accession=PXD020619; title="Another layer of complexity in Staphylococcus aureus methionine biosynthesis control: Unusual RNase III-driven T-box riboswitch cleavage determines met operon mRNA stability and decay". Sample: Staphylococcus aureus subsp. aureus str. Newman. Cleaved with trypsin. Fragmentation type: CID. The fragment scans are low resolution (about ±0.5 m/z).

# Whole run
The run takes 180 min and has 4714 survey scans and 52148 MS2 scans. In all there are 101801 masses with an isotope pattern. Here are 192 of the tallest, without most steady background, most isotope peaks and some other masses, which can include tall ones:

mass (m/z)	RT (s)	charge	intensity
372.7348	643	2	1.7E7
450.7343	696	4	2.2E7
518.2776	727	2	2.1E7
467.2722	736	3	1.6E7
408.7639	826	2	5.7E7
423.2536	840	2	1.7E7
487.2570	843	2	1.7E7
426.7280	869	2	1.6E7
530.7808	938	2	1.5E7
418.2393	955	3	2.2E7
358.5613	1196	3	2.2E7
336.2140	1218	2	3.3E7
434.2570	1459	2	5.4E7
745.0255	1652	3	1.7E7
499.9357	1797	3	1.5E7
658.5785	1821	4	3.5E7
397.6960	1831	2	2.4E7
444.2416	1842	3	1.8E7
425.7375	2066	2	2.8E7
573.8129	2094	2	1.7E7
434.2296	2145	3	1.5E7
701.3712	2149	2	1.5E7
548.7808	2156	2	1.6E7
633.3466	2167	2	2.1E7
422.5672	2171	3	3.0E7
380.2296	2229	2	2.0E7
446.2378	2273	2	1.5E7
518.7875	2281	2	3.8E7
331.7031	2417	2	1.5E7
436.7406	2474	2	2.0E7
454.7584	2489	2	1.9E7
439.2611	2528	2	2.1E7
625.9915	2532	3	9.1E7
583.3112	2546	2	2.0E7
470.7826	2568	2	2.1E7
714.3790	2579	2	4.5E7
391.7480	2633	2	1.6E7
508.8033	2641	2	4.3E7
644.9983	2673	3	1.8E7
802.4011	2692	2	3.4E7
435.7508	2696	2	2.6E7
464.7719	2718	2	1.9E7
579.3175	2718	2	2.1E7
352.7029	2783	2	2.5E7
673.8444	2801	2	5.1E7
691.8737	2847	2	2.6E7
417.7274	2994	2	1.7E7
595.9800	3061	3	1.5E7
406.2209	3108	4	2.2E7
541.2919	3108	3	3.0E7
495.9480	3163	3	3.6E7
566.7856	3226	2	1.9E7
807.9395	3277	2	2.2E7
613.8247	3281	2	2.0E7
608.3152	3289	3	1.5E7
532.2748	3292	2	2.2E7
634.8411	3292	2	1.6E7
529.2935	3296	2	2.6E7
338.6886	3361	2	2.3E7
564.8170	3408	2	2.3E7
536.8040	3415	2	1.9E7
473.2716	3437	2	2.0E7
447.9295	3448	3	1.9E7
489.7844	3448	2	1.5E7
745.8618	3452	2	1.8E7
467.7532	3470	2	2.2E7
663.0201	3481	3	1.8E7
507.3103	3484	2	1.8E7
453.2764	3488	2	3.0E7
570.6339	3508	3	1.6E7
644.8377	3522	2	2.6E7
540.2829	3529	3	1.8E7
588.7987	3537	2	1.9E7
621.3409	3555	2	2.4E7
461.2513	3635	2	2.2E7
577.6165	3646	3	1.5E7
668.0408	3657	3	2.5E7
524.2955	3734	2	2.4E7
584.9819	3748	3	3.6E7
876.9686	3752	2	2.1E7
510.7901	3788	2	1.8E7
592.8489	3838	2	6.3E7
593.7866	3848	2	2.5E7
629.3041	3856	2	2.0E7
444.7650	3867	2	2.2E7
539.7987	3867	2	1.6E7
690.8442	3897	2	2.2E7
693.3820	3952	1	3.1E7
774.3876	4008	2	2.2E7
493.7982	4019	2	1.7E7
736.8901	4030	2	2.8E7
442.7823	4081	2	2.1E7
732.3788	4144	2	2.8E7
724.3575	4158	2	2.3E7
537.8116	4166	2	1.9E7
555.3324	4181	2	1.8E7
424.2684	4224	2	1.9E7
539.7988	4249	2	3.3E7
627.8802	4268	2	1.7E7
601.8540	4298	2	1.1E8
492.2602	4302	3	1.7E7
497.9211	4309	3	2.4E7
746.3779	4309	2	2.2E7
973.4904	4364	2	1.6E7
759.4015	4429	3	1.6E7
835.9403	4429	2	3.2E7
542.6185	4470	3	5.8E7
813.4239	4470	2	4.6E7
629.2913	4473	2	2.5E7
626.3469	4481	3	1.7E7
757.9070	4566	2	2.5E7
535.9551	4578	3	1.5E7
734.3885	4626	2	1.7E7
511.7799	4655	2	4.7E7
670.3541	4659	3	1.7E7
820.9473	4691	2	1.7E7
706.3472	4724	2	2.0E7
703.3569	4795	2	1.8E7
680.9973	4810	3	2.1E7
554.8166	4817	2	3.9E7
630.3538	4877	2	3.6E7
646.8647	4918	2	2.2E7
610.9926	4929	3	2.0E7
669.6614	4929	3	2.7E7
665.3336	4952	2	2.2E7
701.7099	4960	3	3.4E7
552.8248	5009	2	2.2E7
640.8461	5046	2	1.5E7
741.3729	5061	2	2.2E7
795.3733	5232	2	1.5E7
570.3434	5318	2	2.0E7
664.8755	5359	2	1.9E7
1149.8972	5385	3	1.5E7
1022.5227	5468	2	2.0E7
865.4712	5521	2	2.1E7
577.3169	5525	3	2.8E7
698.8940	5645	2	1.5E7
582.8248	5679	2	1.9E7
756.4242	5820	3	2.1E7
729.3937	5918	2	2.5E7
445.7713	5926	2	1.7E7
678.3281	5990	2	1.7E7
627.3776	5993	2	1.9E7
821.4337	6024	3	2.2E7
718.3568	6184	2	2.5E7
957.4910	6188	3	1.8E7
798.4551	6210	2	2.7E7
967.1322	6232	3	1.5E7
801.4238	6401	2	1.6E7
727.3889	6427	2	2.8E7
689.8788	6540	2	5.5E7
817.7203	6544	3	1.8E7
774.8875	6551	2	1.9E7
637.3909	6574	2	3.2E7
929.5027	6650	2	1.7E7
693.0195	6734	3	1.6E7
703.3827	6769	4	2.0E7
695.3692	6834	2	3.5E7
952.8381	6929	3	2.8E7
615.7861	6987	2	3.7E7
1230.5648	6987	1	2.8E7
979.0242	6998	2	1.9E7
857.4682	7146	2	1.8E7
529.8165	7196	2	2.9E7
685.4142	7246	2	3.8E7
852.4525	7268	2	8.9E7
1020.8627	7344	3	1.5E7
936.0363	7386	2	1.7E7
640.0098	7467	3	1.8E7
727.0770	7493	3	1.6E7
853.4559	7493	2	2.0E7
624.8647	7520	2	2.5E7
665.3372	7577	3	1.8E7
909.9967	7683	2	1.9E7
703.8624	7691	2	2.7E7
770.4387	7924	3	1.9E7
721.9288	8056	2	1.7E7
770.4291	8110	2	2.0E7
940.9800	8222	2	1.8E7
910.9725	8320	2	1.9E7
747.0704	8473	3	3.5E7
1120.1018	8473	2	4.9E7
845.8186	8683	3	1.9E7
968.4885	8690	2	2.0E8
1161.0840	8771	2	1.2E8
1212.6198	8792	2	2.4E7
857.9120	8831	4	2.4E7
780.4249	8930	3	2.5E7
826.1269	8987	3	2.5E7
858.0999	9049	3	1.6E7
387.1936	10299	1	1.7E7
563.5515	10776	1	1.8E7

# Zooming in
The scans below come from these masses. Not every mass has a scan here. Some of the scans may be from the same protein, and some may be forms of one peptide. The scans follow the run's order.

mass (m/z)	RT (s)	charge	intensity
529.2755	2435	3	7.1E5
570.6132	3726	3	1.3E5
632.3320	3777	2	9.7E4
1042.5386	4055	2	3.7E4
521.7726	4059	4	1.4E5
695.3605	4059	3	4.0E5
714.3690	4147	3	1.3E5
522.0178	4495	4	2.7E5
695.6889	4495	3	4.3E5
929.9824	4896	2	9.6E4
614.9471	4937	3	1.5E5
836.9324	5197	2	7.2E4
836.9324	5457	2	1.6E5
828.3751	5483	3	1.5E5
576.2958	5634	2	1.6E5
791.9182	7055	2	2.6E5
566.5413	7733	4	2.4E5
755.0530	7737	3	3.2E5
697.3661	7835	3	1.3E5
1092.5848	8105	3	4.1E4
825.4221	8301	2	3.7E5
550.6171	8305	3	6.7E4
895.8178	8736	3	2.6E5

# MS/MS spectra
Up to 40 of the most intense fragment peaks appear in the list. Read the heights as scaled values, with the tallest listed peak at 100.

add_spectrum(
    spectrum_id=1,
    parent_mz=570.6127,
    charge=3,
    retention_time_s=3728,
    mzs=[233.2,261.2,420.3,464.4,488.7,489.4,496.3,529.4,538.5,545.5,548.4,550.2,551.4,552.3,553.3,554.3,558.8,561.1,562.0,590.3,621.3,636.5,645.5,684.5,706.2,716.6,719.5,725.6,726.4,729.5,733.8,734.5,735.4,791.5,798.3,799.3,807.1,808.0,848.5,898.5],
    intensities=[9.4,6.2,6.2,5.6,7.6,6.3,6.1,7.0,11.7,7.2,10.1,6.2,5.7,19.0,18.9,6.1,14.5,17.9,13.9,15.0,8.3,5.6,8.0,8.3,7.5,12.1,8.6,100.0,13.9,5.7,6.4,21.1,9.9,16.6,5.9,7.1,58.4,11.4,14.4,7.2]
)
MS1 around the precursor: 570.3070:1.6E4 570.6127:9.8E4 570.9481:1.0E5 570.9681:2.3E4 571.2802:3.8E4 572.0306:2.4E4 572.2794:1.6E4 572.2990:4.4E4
Assignments: 420.3 y3, 590.3 y5, 719.5 y6, 848.5 y7, 545.5 y9++, 645.5 y11++, 725.6 y12++, 807.1 y13++, 538.5 y13+++, 261.2 b2, 550.2 b4, 621.3 b5, 734.5 b6, 496.3 b8++, 561.1 b9++, 636.5 y11-H2O++, 716.6 y12-H2O++, 233.2 a2, 735.4 b6 13C
Candidate: PYC[+57.0215]EALKEEGLLC[+57.0215]K [0.99]
Source protein: Ornithine aminotransferase 2 (rocD2, P60297)

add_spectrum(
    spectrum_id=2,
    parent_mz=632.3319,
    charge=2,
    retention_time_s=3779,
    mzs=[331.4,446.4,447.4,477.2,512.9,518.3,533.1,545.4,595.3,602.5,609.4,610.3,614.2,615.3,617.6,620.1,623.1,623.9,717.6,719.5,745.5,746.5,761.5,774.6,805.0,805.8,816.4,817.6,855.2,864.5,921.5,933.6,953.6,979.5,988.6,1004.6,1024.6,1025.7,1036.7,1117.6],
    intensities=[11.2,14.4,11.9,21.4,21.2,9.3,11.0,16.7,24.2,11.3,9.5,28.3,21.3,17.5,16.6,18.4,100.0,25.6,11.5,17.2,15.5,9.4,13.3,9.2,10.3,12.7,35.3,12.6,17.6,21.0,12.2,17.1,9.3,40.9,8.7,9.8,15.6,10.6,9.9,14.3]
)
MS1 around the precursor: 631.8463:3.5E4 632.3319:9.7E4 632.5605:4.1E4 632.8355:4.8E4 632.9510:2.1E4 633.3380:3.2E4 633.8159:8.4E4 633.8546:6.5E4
Assignments: none made
Candidate: unidentified

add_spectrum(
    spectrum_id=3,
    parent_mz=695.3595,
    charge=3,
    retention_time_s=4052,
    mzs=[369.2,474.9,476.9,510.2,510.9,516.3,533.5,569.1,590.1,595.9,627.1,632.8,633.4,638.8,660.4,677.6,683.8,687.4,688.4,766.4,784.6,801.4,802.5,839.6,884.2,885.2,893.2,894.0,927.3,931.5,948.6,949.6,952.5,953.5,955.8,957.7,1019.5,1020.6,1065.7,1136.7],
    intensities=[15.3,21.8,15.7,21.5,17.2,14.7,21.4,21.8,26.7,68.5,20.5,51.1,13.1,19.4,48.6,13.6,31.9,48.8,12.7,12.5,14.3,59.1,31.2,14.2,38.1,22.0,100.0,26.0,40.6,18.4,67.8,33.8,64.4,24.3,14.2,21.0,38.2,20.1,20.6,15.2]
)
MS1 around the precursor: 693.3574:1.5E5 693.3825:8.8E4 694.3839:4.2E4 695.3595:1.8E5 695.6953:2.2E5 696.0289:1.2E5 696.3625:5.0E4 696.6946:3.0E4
Assignments: 369.2 y3, 516.3 y4, 687.4 y6, 801.4 y7, 948.6 y8, 474.9 y8++, 1019.5 y9, 510.2 y9++, 893.2 y16++, 595.9 y16+++, 957.7 y17++, 638.8 y17+++, 839.6 b8, 952.5 b9, 476.9 b9++, 1065.7 b10, 533.5 b10++, 1136.7 b11, 569.1 b11++, 927.3 b17++, 955.8 b18++, 931.5 y8-NH3, 688.4 y6 13C, 802.5 y7 13C, 949.6 y8 13C, 953.5 b9 13C, 1020.6 y9 13C
Candidate: GIEPNKAEIIAFNGNFHGR [0.99]
Source protein: Ornithine aminotransferase 2 (rocD2, P60297)

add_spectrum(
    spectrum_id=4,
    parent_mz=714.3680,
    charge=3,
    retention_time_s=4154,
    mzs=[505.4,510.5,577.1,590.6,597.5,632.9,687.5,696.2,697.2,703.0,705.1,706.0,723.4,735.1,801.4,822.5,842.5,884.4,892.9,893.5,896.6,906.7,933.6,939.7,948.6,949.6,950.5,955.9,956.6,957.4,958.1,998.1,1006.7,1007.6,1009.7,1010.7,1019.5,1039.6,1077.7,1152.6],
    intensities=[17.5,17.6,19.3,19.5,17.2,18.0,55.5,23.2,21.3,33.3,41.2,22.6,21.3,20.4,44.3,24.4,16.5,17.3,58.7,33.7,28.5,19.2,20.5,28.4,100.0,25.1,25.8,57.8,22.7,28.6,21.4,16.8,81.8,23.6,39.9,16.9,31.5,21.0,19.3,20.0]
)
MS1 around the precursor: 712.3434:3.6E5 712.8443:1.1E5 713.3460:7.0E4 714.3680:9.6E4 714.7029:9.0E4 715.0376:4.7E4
Compared with scan 3, the neutral mass is about 57.03 Da heavier. Shared peaks include that scan's y6, y7, y8, y9, y9++, y16++ and y17++. Shifted by that mass, divided by the ion's charge: scan 3's b8 to 896.6, b9 to 1009.7, b9++ to 505.4, b11++ to 597.5, b17++ to 955.9.
Assignments: 687.5 y6, 801.4 y7, 948.6 y8, 1019.5 y9, 510.5 y9++, 723.4 y13++, 892.9 y16++, 957.4 y17++, 896.6 b8, 1009.7 b9, 505.4 b9++, 597.5 b11++, 955.9 b17++, 949.6 y8 13C, 1010.7 b9 13C
Candidate: [+57.0215]-GIEPNKAEIIAFNGNFHGR [0.70]
Source protein: Ornithine aminotransferase 2 (rocD2, P60297), if the peptide is right

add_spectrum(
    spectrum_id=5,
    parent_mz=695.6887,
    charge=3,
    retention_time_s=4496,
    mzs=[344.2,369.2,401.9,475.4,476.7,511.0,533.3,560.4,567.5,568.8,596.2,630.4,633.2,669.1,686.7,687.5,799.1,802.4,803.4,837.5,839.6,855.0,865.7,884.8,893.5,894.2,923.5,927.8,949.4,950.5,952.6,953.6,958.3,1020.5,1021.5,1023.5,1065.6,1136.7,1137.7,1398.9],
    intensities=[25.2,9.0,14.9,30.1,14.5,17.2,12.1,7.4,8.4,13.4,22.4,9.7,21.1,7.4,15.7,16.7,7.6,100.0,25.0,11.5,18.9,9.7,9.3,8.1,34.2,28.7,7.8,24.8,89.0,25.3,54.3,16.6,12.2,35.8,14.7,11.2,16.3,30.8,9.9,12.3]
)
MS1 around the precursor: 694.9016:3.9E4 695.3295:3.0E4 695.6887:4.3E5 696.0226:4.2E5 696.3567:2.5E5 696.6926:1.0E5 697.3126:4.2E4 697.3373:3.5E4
Compared with scan 3, this peptide measures about 0.99 Da heavier. The peaks in common include that scan's b10, b10++, b11, b11++, y3, y6, y16++ and y16+++.
Assignments: 369.2 y3, 630.4 y5, 687.5 y6, 344.2 y6++, 802.4 y7, 401.9 y7++, 949.4 y8, 475.4 y8++, 1020.5 y9, 511.0 y9++, 567.5 y10++, 893.5 y16++, 596.2 y16+++, 958.3 y17++, 839.6 b8, 952.6 b9, 476.7 b9++, 1065.6 b10, 533.3 b10++, 1136.7 b11, 568.8 b11++, 1398.9 b13, 927.8 b17++, 884.8 y16-H2O++, 803.4 y7 13C, 950.5 y8 13C, 953.6 b9 13C, 1021.5 y9 13C, 1137.7 b11 13C
Candidate: GIEPNKAEIIAFN[+0.9840]GNFHGR [0.99]
Source protein: Ornithine aminotransferase 2 (rocD2, P60297)

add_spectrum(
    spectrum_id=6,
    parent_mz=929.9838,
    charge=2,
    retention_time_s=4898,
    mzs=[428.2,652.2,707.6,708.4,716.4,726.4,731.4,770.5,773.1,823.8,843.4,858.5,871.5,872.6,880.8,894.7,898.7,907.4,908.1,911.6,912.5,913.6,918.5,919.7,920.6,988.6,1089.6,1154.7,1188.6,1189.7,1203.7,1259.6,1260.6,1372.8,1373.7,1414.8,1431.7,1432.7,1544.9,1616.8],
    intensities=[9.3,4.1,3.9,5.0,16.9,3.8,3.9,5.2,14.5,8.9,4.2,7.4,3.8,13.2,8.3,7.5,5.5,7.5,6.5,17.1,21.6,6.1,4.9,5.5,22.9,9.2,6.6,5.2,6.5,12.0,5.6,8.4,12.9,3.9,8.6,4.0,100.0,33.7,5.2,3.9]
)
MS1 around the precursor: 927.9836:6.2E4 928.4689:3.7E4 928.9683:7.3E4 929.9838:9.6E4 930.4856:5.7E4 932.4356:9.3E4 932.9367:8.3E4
Assignments: 731.4 y7, 988.6 y10, 1089.6 y11, 1203.7 y12, 1431.7 y14, 716.4 y14++, 1544.9 y15, 773.1 y15++, 872.6 y17++, 428.2 b4, 770.5 b7, 871.5 b8, 1414.8 y14-NH3, 1432.7 y14 13C
Candidate: DKALPMNTGAEAVETALK [0.90]
Source protein: Ornithine aminotransferase 2 (rocD2, P60297)

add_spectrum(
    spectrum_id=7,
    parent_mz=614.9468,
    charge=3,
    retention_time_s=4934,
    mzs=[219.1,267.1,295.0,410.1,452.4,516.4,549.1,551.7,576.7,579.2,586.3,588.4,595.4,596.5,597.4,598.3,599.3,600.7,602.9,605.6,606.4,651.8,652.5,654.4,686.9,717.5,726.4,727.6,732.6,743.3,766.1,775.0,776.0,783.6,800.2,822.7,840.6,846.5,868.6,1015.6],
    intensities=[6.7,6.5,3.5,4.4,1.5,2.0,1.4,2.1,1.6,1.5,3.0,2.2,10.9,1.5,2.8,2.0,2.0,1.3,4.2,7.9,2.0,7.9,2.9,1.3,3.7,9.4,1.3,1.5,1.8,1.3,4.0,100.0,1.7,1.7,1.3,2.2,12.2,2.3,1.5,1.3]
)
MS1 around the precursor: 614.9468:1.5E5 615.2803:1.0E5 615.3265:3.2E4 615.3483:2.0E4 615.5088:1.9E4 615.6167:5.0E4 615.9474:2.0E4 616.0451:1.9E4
Assignments: 516.4 y9++, 551.7 y10++, 595.4 y11++, 651.8 y12++, 717.5 y13++, 775.0 y14++, 840.6 y15++, 295.0 b2, 410.1 b3, 586.3 y11-H2O++, 267.1 a2
Candidate: YMDMLSAYSAVNQGHR [0.99]
Source protein: Ornithine aminotransferase 2 (rocD2, P60297)

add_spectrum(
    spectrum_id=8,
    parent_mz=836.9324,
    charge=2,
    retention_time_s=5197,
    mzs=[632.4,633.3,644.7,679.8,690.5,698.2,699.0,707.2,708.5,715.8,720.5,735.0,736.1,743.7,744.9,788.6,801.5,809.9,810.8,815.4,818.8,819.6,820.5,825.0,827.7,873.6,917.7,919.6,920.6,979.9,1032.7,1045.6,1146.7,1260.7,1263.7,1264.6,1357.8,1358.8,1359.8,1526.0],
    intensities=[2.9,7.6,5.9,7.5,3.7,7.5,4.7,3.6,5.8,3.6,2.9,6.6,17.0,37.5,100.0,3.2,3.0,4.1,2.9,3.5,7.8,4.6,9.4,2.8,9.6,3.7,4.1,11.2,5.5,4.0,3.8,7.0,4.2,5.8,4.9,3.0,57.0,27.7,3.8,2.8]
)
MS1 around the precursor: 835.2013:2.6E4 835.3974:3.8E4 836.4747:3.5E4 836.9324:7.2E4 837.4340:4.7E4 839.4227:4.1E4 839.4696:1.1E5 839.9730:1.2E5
Assignments: 788.6 y7, 917.7 y8, 1045.6 y10, 1146.7 y11, 1260.7 y12, 744.9 y14++, 801.5 y15++, 736.1 y14-H2O++, 827.7 precursor-H2O++
Candidate: ALPMNTGAEAVE[+57.0215]TALK [0.25]; or ALPMNTGAE[+57.0215]AVETALK [0.05]
The fragments leave the site open.
Source protein: Ornithine aminotransferase 2 (rocD2, P60297), if the peptide is right

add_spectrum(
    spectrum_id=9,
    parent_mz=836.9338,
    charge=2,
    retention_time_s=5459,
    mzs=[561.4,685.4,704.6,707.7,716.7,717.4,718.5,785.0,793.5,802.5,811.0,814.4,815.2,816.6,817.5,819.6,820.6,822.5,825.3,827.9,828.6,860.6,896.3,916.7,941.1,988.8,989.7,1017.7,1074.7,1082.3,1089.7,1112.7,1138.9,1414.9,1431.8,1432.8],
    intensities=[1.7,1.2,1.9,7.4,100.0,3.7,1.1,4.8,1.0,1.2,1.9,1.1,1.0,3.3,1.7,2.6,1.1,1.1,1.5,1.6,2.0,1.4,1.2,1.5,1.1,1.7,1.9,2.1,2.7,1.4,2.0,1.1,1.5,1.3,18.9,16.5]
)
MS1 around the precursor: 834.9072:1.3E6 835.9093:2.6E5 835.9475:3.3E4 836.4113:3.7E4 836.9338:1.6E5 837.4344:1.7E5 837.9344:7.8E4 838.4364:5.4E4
Assignments: 561.4 y5, 1089.7 y11, 1431.8 y14, 716.7 y14++, 1432.8 y14 13C
Candidate: [+57.0215]-ALPMNTGAEAVETALK [0.35]
Source protein: Ornithine aminotransferase 2 (rocD2, P60297), if the peptide is right

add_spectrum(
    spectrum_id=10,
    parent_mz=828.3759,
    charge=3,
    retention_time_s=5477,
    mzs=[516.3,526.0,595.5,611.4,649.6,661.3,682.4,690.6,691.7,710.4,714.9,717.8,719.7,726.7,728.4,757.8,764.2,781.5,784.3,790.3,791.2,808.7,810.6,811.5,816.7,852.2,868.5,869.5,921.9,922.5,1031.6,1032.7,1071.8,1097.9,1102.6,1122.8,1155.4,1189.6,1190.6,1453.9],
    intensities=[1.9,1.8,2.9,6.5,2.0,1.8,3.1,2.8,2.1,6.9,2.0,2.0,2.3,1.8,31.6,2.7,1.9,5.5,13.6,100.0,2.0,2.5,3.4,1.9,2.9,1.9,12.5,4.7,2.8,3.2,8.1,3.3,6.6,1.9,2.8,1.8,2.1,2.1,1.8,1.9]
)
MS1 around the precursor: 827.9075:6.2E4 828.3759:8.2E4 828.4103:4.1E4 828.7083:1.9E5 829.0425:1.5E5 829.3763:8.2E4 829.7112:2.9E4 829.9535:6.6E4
Assignments: 611.4 y5, 710.4 y6, 781.5 y7, 868.5 y8, 1031.6 y9, 1102.6 y10, 1189.6 y11, 595.5 y11++, 921.9 y16++, 1071.8 y19++, 757.8 y20+++, 790.3 y21+++, 808.7 b14++, 784.3 y21-H2O+++, 682.4 b12-H2O++, 869.5 y8 13C, 1032.7 y9 13C, 1190.6 y11 13C
Candidate: DPEGNKYMDMLSAYSAVNQGHR [0.99]
Source protein: Ornithine aminotransferase 2 (rocD2, P60297)

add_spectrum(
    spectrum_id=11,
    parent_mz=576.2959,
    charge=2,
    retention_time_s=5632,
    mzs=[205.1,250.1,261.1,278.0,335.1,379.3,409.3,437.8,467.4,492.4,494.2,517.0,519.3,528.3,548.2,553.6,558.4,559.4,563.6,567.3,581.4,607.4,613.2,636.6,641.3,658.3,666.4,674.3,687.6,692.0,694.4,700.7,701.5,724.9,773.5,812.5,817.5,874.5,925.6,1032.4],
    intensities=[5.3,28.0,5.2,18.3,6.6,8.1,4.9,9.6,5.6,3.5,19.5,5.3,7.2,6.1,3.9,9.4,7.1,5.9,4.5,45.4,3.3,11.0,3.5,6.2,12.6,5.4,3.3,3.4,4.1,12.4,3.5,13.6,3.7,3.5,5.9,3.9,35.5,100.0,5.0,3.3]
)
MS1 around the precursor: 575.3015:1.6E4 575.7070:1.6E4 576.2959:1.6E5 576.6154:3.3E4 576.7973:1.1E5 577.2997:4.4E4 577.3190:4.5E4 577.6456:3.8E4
Assignments: 379.3 y3, 494.2 y4, 607.4 y5, 817.5 y7, 409.3 y7++, 874.5 y8, 437.8 y8++, 519.3 y9++, 278.0 b2, 335.1 b3, 658.3 b6, 773.5 b7, 261.1 b2-NH3, 528.3 b5-NH3, 641.3 b6-NH3, 812.5 b8-H2O, 250.1 a2, 567.3 precursor-H2O++
Candidate: [+57.0215]-GYGPLLDGFR [0.55]
Source protein: Ornithine aminotransferase 2 (rocD2, P60297), if the peptide is right

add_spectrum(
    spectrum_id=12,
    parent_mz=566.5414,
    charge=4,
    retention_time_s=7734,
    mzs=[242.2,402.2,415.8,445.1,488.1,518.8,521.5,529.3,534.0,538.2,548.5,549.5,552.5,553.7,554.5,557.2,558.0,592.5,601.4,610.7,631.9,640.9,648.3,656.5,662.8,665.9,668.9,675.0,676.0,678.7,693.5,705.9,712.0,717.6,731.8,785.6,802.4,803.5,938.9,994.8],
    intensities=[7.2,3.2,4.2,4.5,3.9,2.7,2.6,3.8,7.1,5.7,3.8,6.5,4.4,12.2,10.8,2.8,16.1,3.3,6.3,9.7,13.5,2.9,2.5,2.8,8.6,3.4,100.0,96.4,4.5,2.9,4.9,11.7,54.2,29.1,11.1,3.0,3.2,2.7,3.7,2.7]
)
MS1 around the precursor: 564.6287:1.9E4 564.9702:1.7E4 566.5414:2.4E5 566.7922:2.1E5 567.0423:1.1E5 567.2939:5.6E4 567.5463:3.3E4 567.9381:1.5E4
Assignments: 445.1 y4, 592.5 y5, 693.5 y6, 415.8 y7++, 553.7 y9++, 610.7 y10++, 731.8 y12++, 631.9 y16+++, 242.2 b2, 802.4 b7, 558.0 b14+++, 668.9 y17-H2O+++, 675.0 y11++ or y17+++, 717.6 b12++ or y18+++
Candidate: LQEDKGMIELFEHTFGLQK [0.99]
Source protein: Uncharacterized protein (NWMN_2557, A0A0H3KAQ6)

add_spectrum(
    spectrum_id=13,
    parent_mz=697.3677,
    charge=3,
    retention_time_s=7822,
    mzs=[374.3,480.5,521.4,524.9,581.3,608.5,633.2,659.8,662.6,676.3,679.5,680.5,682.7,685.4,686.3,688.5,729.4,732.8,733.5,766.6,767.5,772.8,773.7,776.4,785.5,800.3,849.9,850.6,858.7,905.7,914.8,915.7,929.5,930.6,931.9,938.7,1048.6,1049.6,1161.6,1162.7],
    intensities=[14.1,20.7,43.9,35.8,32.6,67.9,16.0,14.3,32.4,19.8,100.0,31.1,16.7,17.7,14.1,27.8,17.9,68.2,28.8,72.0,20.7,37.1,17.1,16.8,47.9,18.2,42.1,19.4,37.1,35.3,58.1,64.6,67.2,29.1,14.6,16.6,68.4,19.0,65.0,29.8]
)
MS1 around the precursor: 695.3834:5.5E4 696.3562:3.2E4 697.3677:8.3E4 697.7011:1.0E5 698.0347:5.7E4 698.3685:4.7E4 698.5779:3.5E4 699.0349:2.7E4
Assignments: 374.3 y3, 521.4 y4, 608.5 y5, 679.5 y6, 766.6 y7, 929.5 y8, 729.4 y14++, 914.8 y18++, 1048.6 b11, 524.9 b11++, 1161.6 b12, 581.3 b12++, 785.5 b16++, 915.7 b18++, 480.5 b10-H2O++, 680.5 y6 13C, 767.5 y7 13C, 930.6 y8 13C, 1049.6 b11 13C, 1162.7 b12 13C
Candidate: YVGIAEATTAALYSASFINK [0.90]
Source protein: Uncharacterized protein (NWMN_2557, A0A0H3KAQ6)

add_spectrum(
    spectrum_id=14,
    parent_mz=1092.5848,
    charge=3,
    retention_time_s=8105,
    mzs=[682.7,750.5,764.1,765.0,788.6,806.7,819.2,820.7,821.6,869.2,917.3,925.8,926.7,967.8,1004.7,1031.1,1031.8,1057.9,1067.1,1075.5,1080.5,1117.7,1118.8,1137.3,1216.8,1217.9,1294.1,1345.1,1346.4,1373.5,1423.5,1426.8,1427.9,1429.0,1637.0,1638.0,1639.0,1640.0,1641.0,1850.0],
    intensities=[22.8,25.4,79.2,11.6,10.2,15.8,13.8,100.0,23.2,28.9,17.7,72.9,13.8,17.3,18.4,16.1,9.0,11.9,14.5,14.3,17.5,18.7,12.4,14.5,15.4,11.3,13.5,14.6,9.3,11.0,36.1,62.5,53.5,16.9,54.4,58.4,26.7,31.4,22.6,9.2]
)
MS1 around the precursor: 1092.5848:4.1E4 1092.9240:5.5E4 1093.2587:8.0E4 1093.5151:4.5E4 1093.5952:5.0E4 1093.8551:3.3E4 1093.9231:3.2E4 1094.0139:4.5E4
Assignments: 788.6 y7, 1117.7 y10, 1216.8 y11, 1426.8 y13, 1637.0 y15, 819.2 y15++, 682.7 b12++, 764.1 b13++, 1640.0 b14, 820.7 b14++, 869.2 b15++, 1850.0 b16, 925.8 b16++, 1080.5 b19++, 1373.5 b25++, 1345.1 b24++ or y24-H2O++, 1118.8 y10 13C, 1217.9 y11 13C, 1427.9 y13 13C, 1638.0 y15 13C, 1641.0 b14 13C
Candidate: IIELTNHYGAHNYLPLPIVISEAEGVWVK [0.90]
Source protein: Ornithine aminotransferase 2 (rocD2, P60297)

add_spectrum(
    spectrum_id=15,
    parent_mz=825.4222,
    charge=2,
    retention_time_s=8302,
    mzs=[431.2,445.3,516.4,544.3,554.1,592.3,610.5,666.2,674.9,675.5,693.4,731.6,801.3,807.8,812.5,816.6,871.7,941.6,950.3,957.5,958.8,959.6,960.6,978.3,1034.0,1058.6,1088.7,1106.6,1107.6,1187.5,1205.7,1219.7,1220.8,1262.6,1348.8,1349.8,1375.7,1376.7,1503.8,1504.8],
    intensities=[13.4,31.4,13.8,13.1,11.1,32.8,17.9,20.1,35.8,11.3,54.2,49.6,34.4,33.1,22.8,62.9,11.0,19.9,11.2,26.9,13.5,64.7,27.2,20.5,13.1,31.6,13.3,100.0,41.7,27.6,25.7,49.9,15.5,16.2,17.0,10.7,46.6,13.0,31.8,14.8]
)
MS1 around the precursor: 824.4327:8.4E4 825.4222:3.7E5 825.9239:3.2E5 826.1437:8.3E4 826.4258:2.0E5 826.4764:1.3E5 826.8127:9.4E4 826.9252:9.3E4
Against scan 12, this peptide measures about 613.31 Da lighter. The peaks in common include scan 12's y4, y5, y6, y9++, y10++ and y12++.
Assignments: 445.3 y4, 592.3 y5, 693.4 y6, 959.6 y8, 1106.6 y9, 554.1 y9++, 1219.7 y10, 610.5 y10++, 1348.8 y11, 674.9 y11++, 731.6 y12++, 431.2 b4, 544.3 b5, 957.5 b8, 1058.6 b9, 1205.7 b10, 1262.6 b11, 1375.7 b12, 1503.8 b13, 812.5 y7-H2O, 941.6 y8-H2O, 1088.7 y9-H2O, 1187.5 b10-H2O, 516.4 a5, 816.6 precursor-H2O++, 960.6 y8 13C, 1107.6 y9 13C, 1220.8 y10 13C, 1349.8 y11 13C, 1376.7 b12 13C, 1504.8 b13 13C
Candidate: GMIELFEHTFGLQK [0.99]
Source protein: Uncharacterized protein (NWMN_2557, A0A0H3KAQ6)

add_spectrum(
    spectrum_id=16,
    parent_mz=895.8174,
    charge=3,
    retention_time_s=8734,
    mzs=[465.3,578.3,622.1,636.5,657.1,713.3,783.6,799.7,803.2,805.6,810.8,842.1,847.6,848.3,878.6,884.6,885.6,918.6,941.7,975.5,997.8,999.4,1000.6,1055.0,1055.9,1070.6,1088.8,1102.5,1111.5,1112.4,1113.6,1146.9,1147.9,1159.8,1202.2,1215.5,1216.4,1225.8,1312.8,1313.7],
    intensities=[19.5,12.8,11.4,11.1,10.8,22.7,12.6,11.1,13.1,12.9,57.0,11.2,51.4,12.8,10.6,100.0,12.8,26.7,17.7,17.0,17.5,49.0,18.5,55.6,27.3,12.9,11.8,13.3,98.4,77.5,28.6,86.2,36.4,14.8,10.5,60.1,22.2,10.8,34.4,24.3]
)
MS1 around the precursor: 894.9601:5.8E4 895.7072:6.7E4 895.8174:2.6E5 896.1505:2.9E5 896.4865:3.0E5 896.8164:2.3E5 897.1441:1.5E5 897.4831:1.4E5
Assignments: 636.5 y5, 783.6 y6, 999.4 y8, 1225.8 y10, 1312.8 y11, 657.1 y11++, 713.3 y12++, 799.7 y14++, 997.8 y18++, 1055.0 y19++, 1111.5 y20++, 1146.9 y21++, 1215.5 y22++, 810.8 y22+++, 465.3 b5, 578.3 b6, 805.6 b8, 918.6 b9, 975.5 b10, 1088.8 b11, 1159.8 b12, 1070.6 b11-H2O, 622.1 b13-H2O++ or y17-H2O+++, 884.6 y7 or y16++, 1000.6 y8 13C, 1313.7 y11 13C
Candidate: GAQHALNLLGLATLSLLDTFSC[+57.0215]NKK [0.99]
Source protein: Uncharacterized protein (NWMN_2557, A0A0H3KAQ6)

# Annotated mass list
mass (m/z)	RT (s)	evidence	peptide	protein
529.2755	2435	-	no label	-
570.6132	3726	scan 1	PYC[+57.0215]EALKEEGLLC[+57.0215]K	rocD2
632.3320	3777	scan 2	no label	-
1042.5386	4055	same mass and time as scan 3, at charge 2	GIEPNKAEIIAFNGNFHGR	rocD2
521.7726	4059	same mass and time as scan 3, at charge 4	GIEPNKAEIIAFNGNFHGR	rocD2
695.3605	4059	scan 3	GIEPNKAEIIAFNGNFHGR	rocD2
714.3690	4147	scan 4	[+57.0215]-GIEPNKAEIIAFNGNFHGR (uncertain)	rocD2, if the peptide is right
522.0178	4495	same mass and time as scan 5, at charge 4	GIEPNKAEIIAFN[+0.9840]GNFHGR	rocD2
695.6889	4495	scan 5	GIEPNKAEIIAFN[+0.9840]GNFHGR	rocD2
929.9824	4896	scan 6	DKALPMNTGAEAVETALK	rocD2
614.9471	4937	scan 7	YMDMLSAYSAVNQGHR	rocD2
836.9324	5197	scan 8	ALPMNTGAEAVE[+57.0215]TALK (only a guess)	rocD2, if the peptide is right
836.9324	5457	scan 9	[+57.0215]-ALPMNTGAEAVETALK (only a guess)	rocD2, if the peptide is right
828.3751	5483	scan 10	DPEGNKYMDMLSAYSAVNQGHR	rocD2
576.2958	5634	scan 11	[+57.0215]-GYGPLLDGFR (uncertain)	rocD2, if the peptide is right
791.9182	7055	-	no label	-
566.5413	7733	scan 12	LQEDKGMIELFEHTFGLQK	Uncharacterized protein (A0A0H3KAQ6)
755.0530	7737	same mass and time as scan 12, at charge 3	LQEDKGMIELFEHTFGLQK	Uncharacterized protein (A0A0H3KAQ6)
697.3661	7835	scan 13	YVGIAEATTAALYSASFINK	Uncharacterized protein (A0A0H3KAQ6)
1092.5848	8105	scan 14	IIELTNHYGAHNYLPLPIVISEAEGVWVK	rocD2
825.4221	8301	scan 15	GMIELFEHTFGLQK	Uncharacterized protein (A0A0H3KAQ6)
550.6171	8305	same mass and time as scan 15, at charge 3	GMIELFEHTFGLQK	Uncharacterized protein (A0A0H3KAQ6)
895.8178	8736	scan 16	GAQHALNLLGLATLSLLDTFSC[+57.0215]NKK	Uncharacterized protein (A0A0H3KAQ6)

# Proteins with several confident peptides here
- Scans 1, 3, 5, 6, 7, 10 and 14: 6 peptides of Ornithine aminotransferase 2 (rocD2, P60297). These scans cover residues 7-57, 98-115, 126-144 and 351-364 of its 396 residues. Scans 4, 8, 9 and 11 may belong here too.
- Scans 12, 13, 15 and 16: 4 peptides of Uncharacterized protein (NWMN_2557, A0A0H3KAQ6). These scans cover residues 23-41, 46-65 and 95-119 of its 119 residues.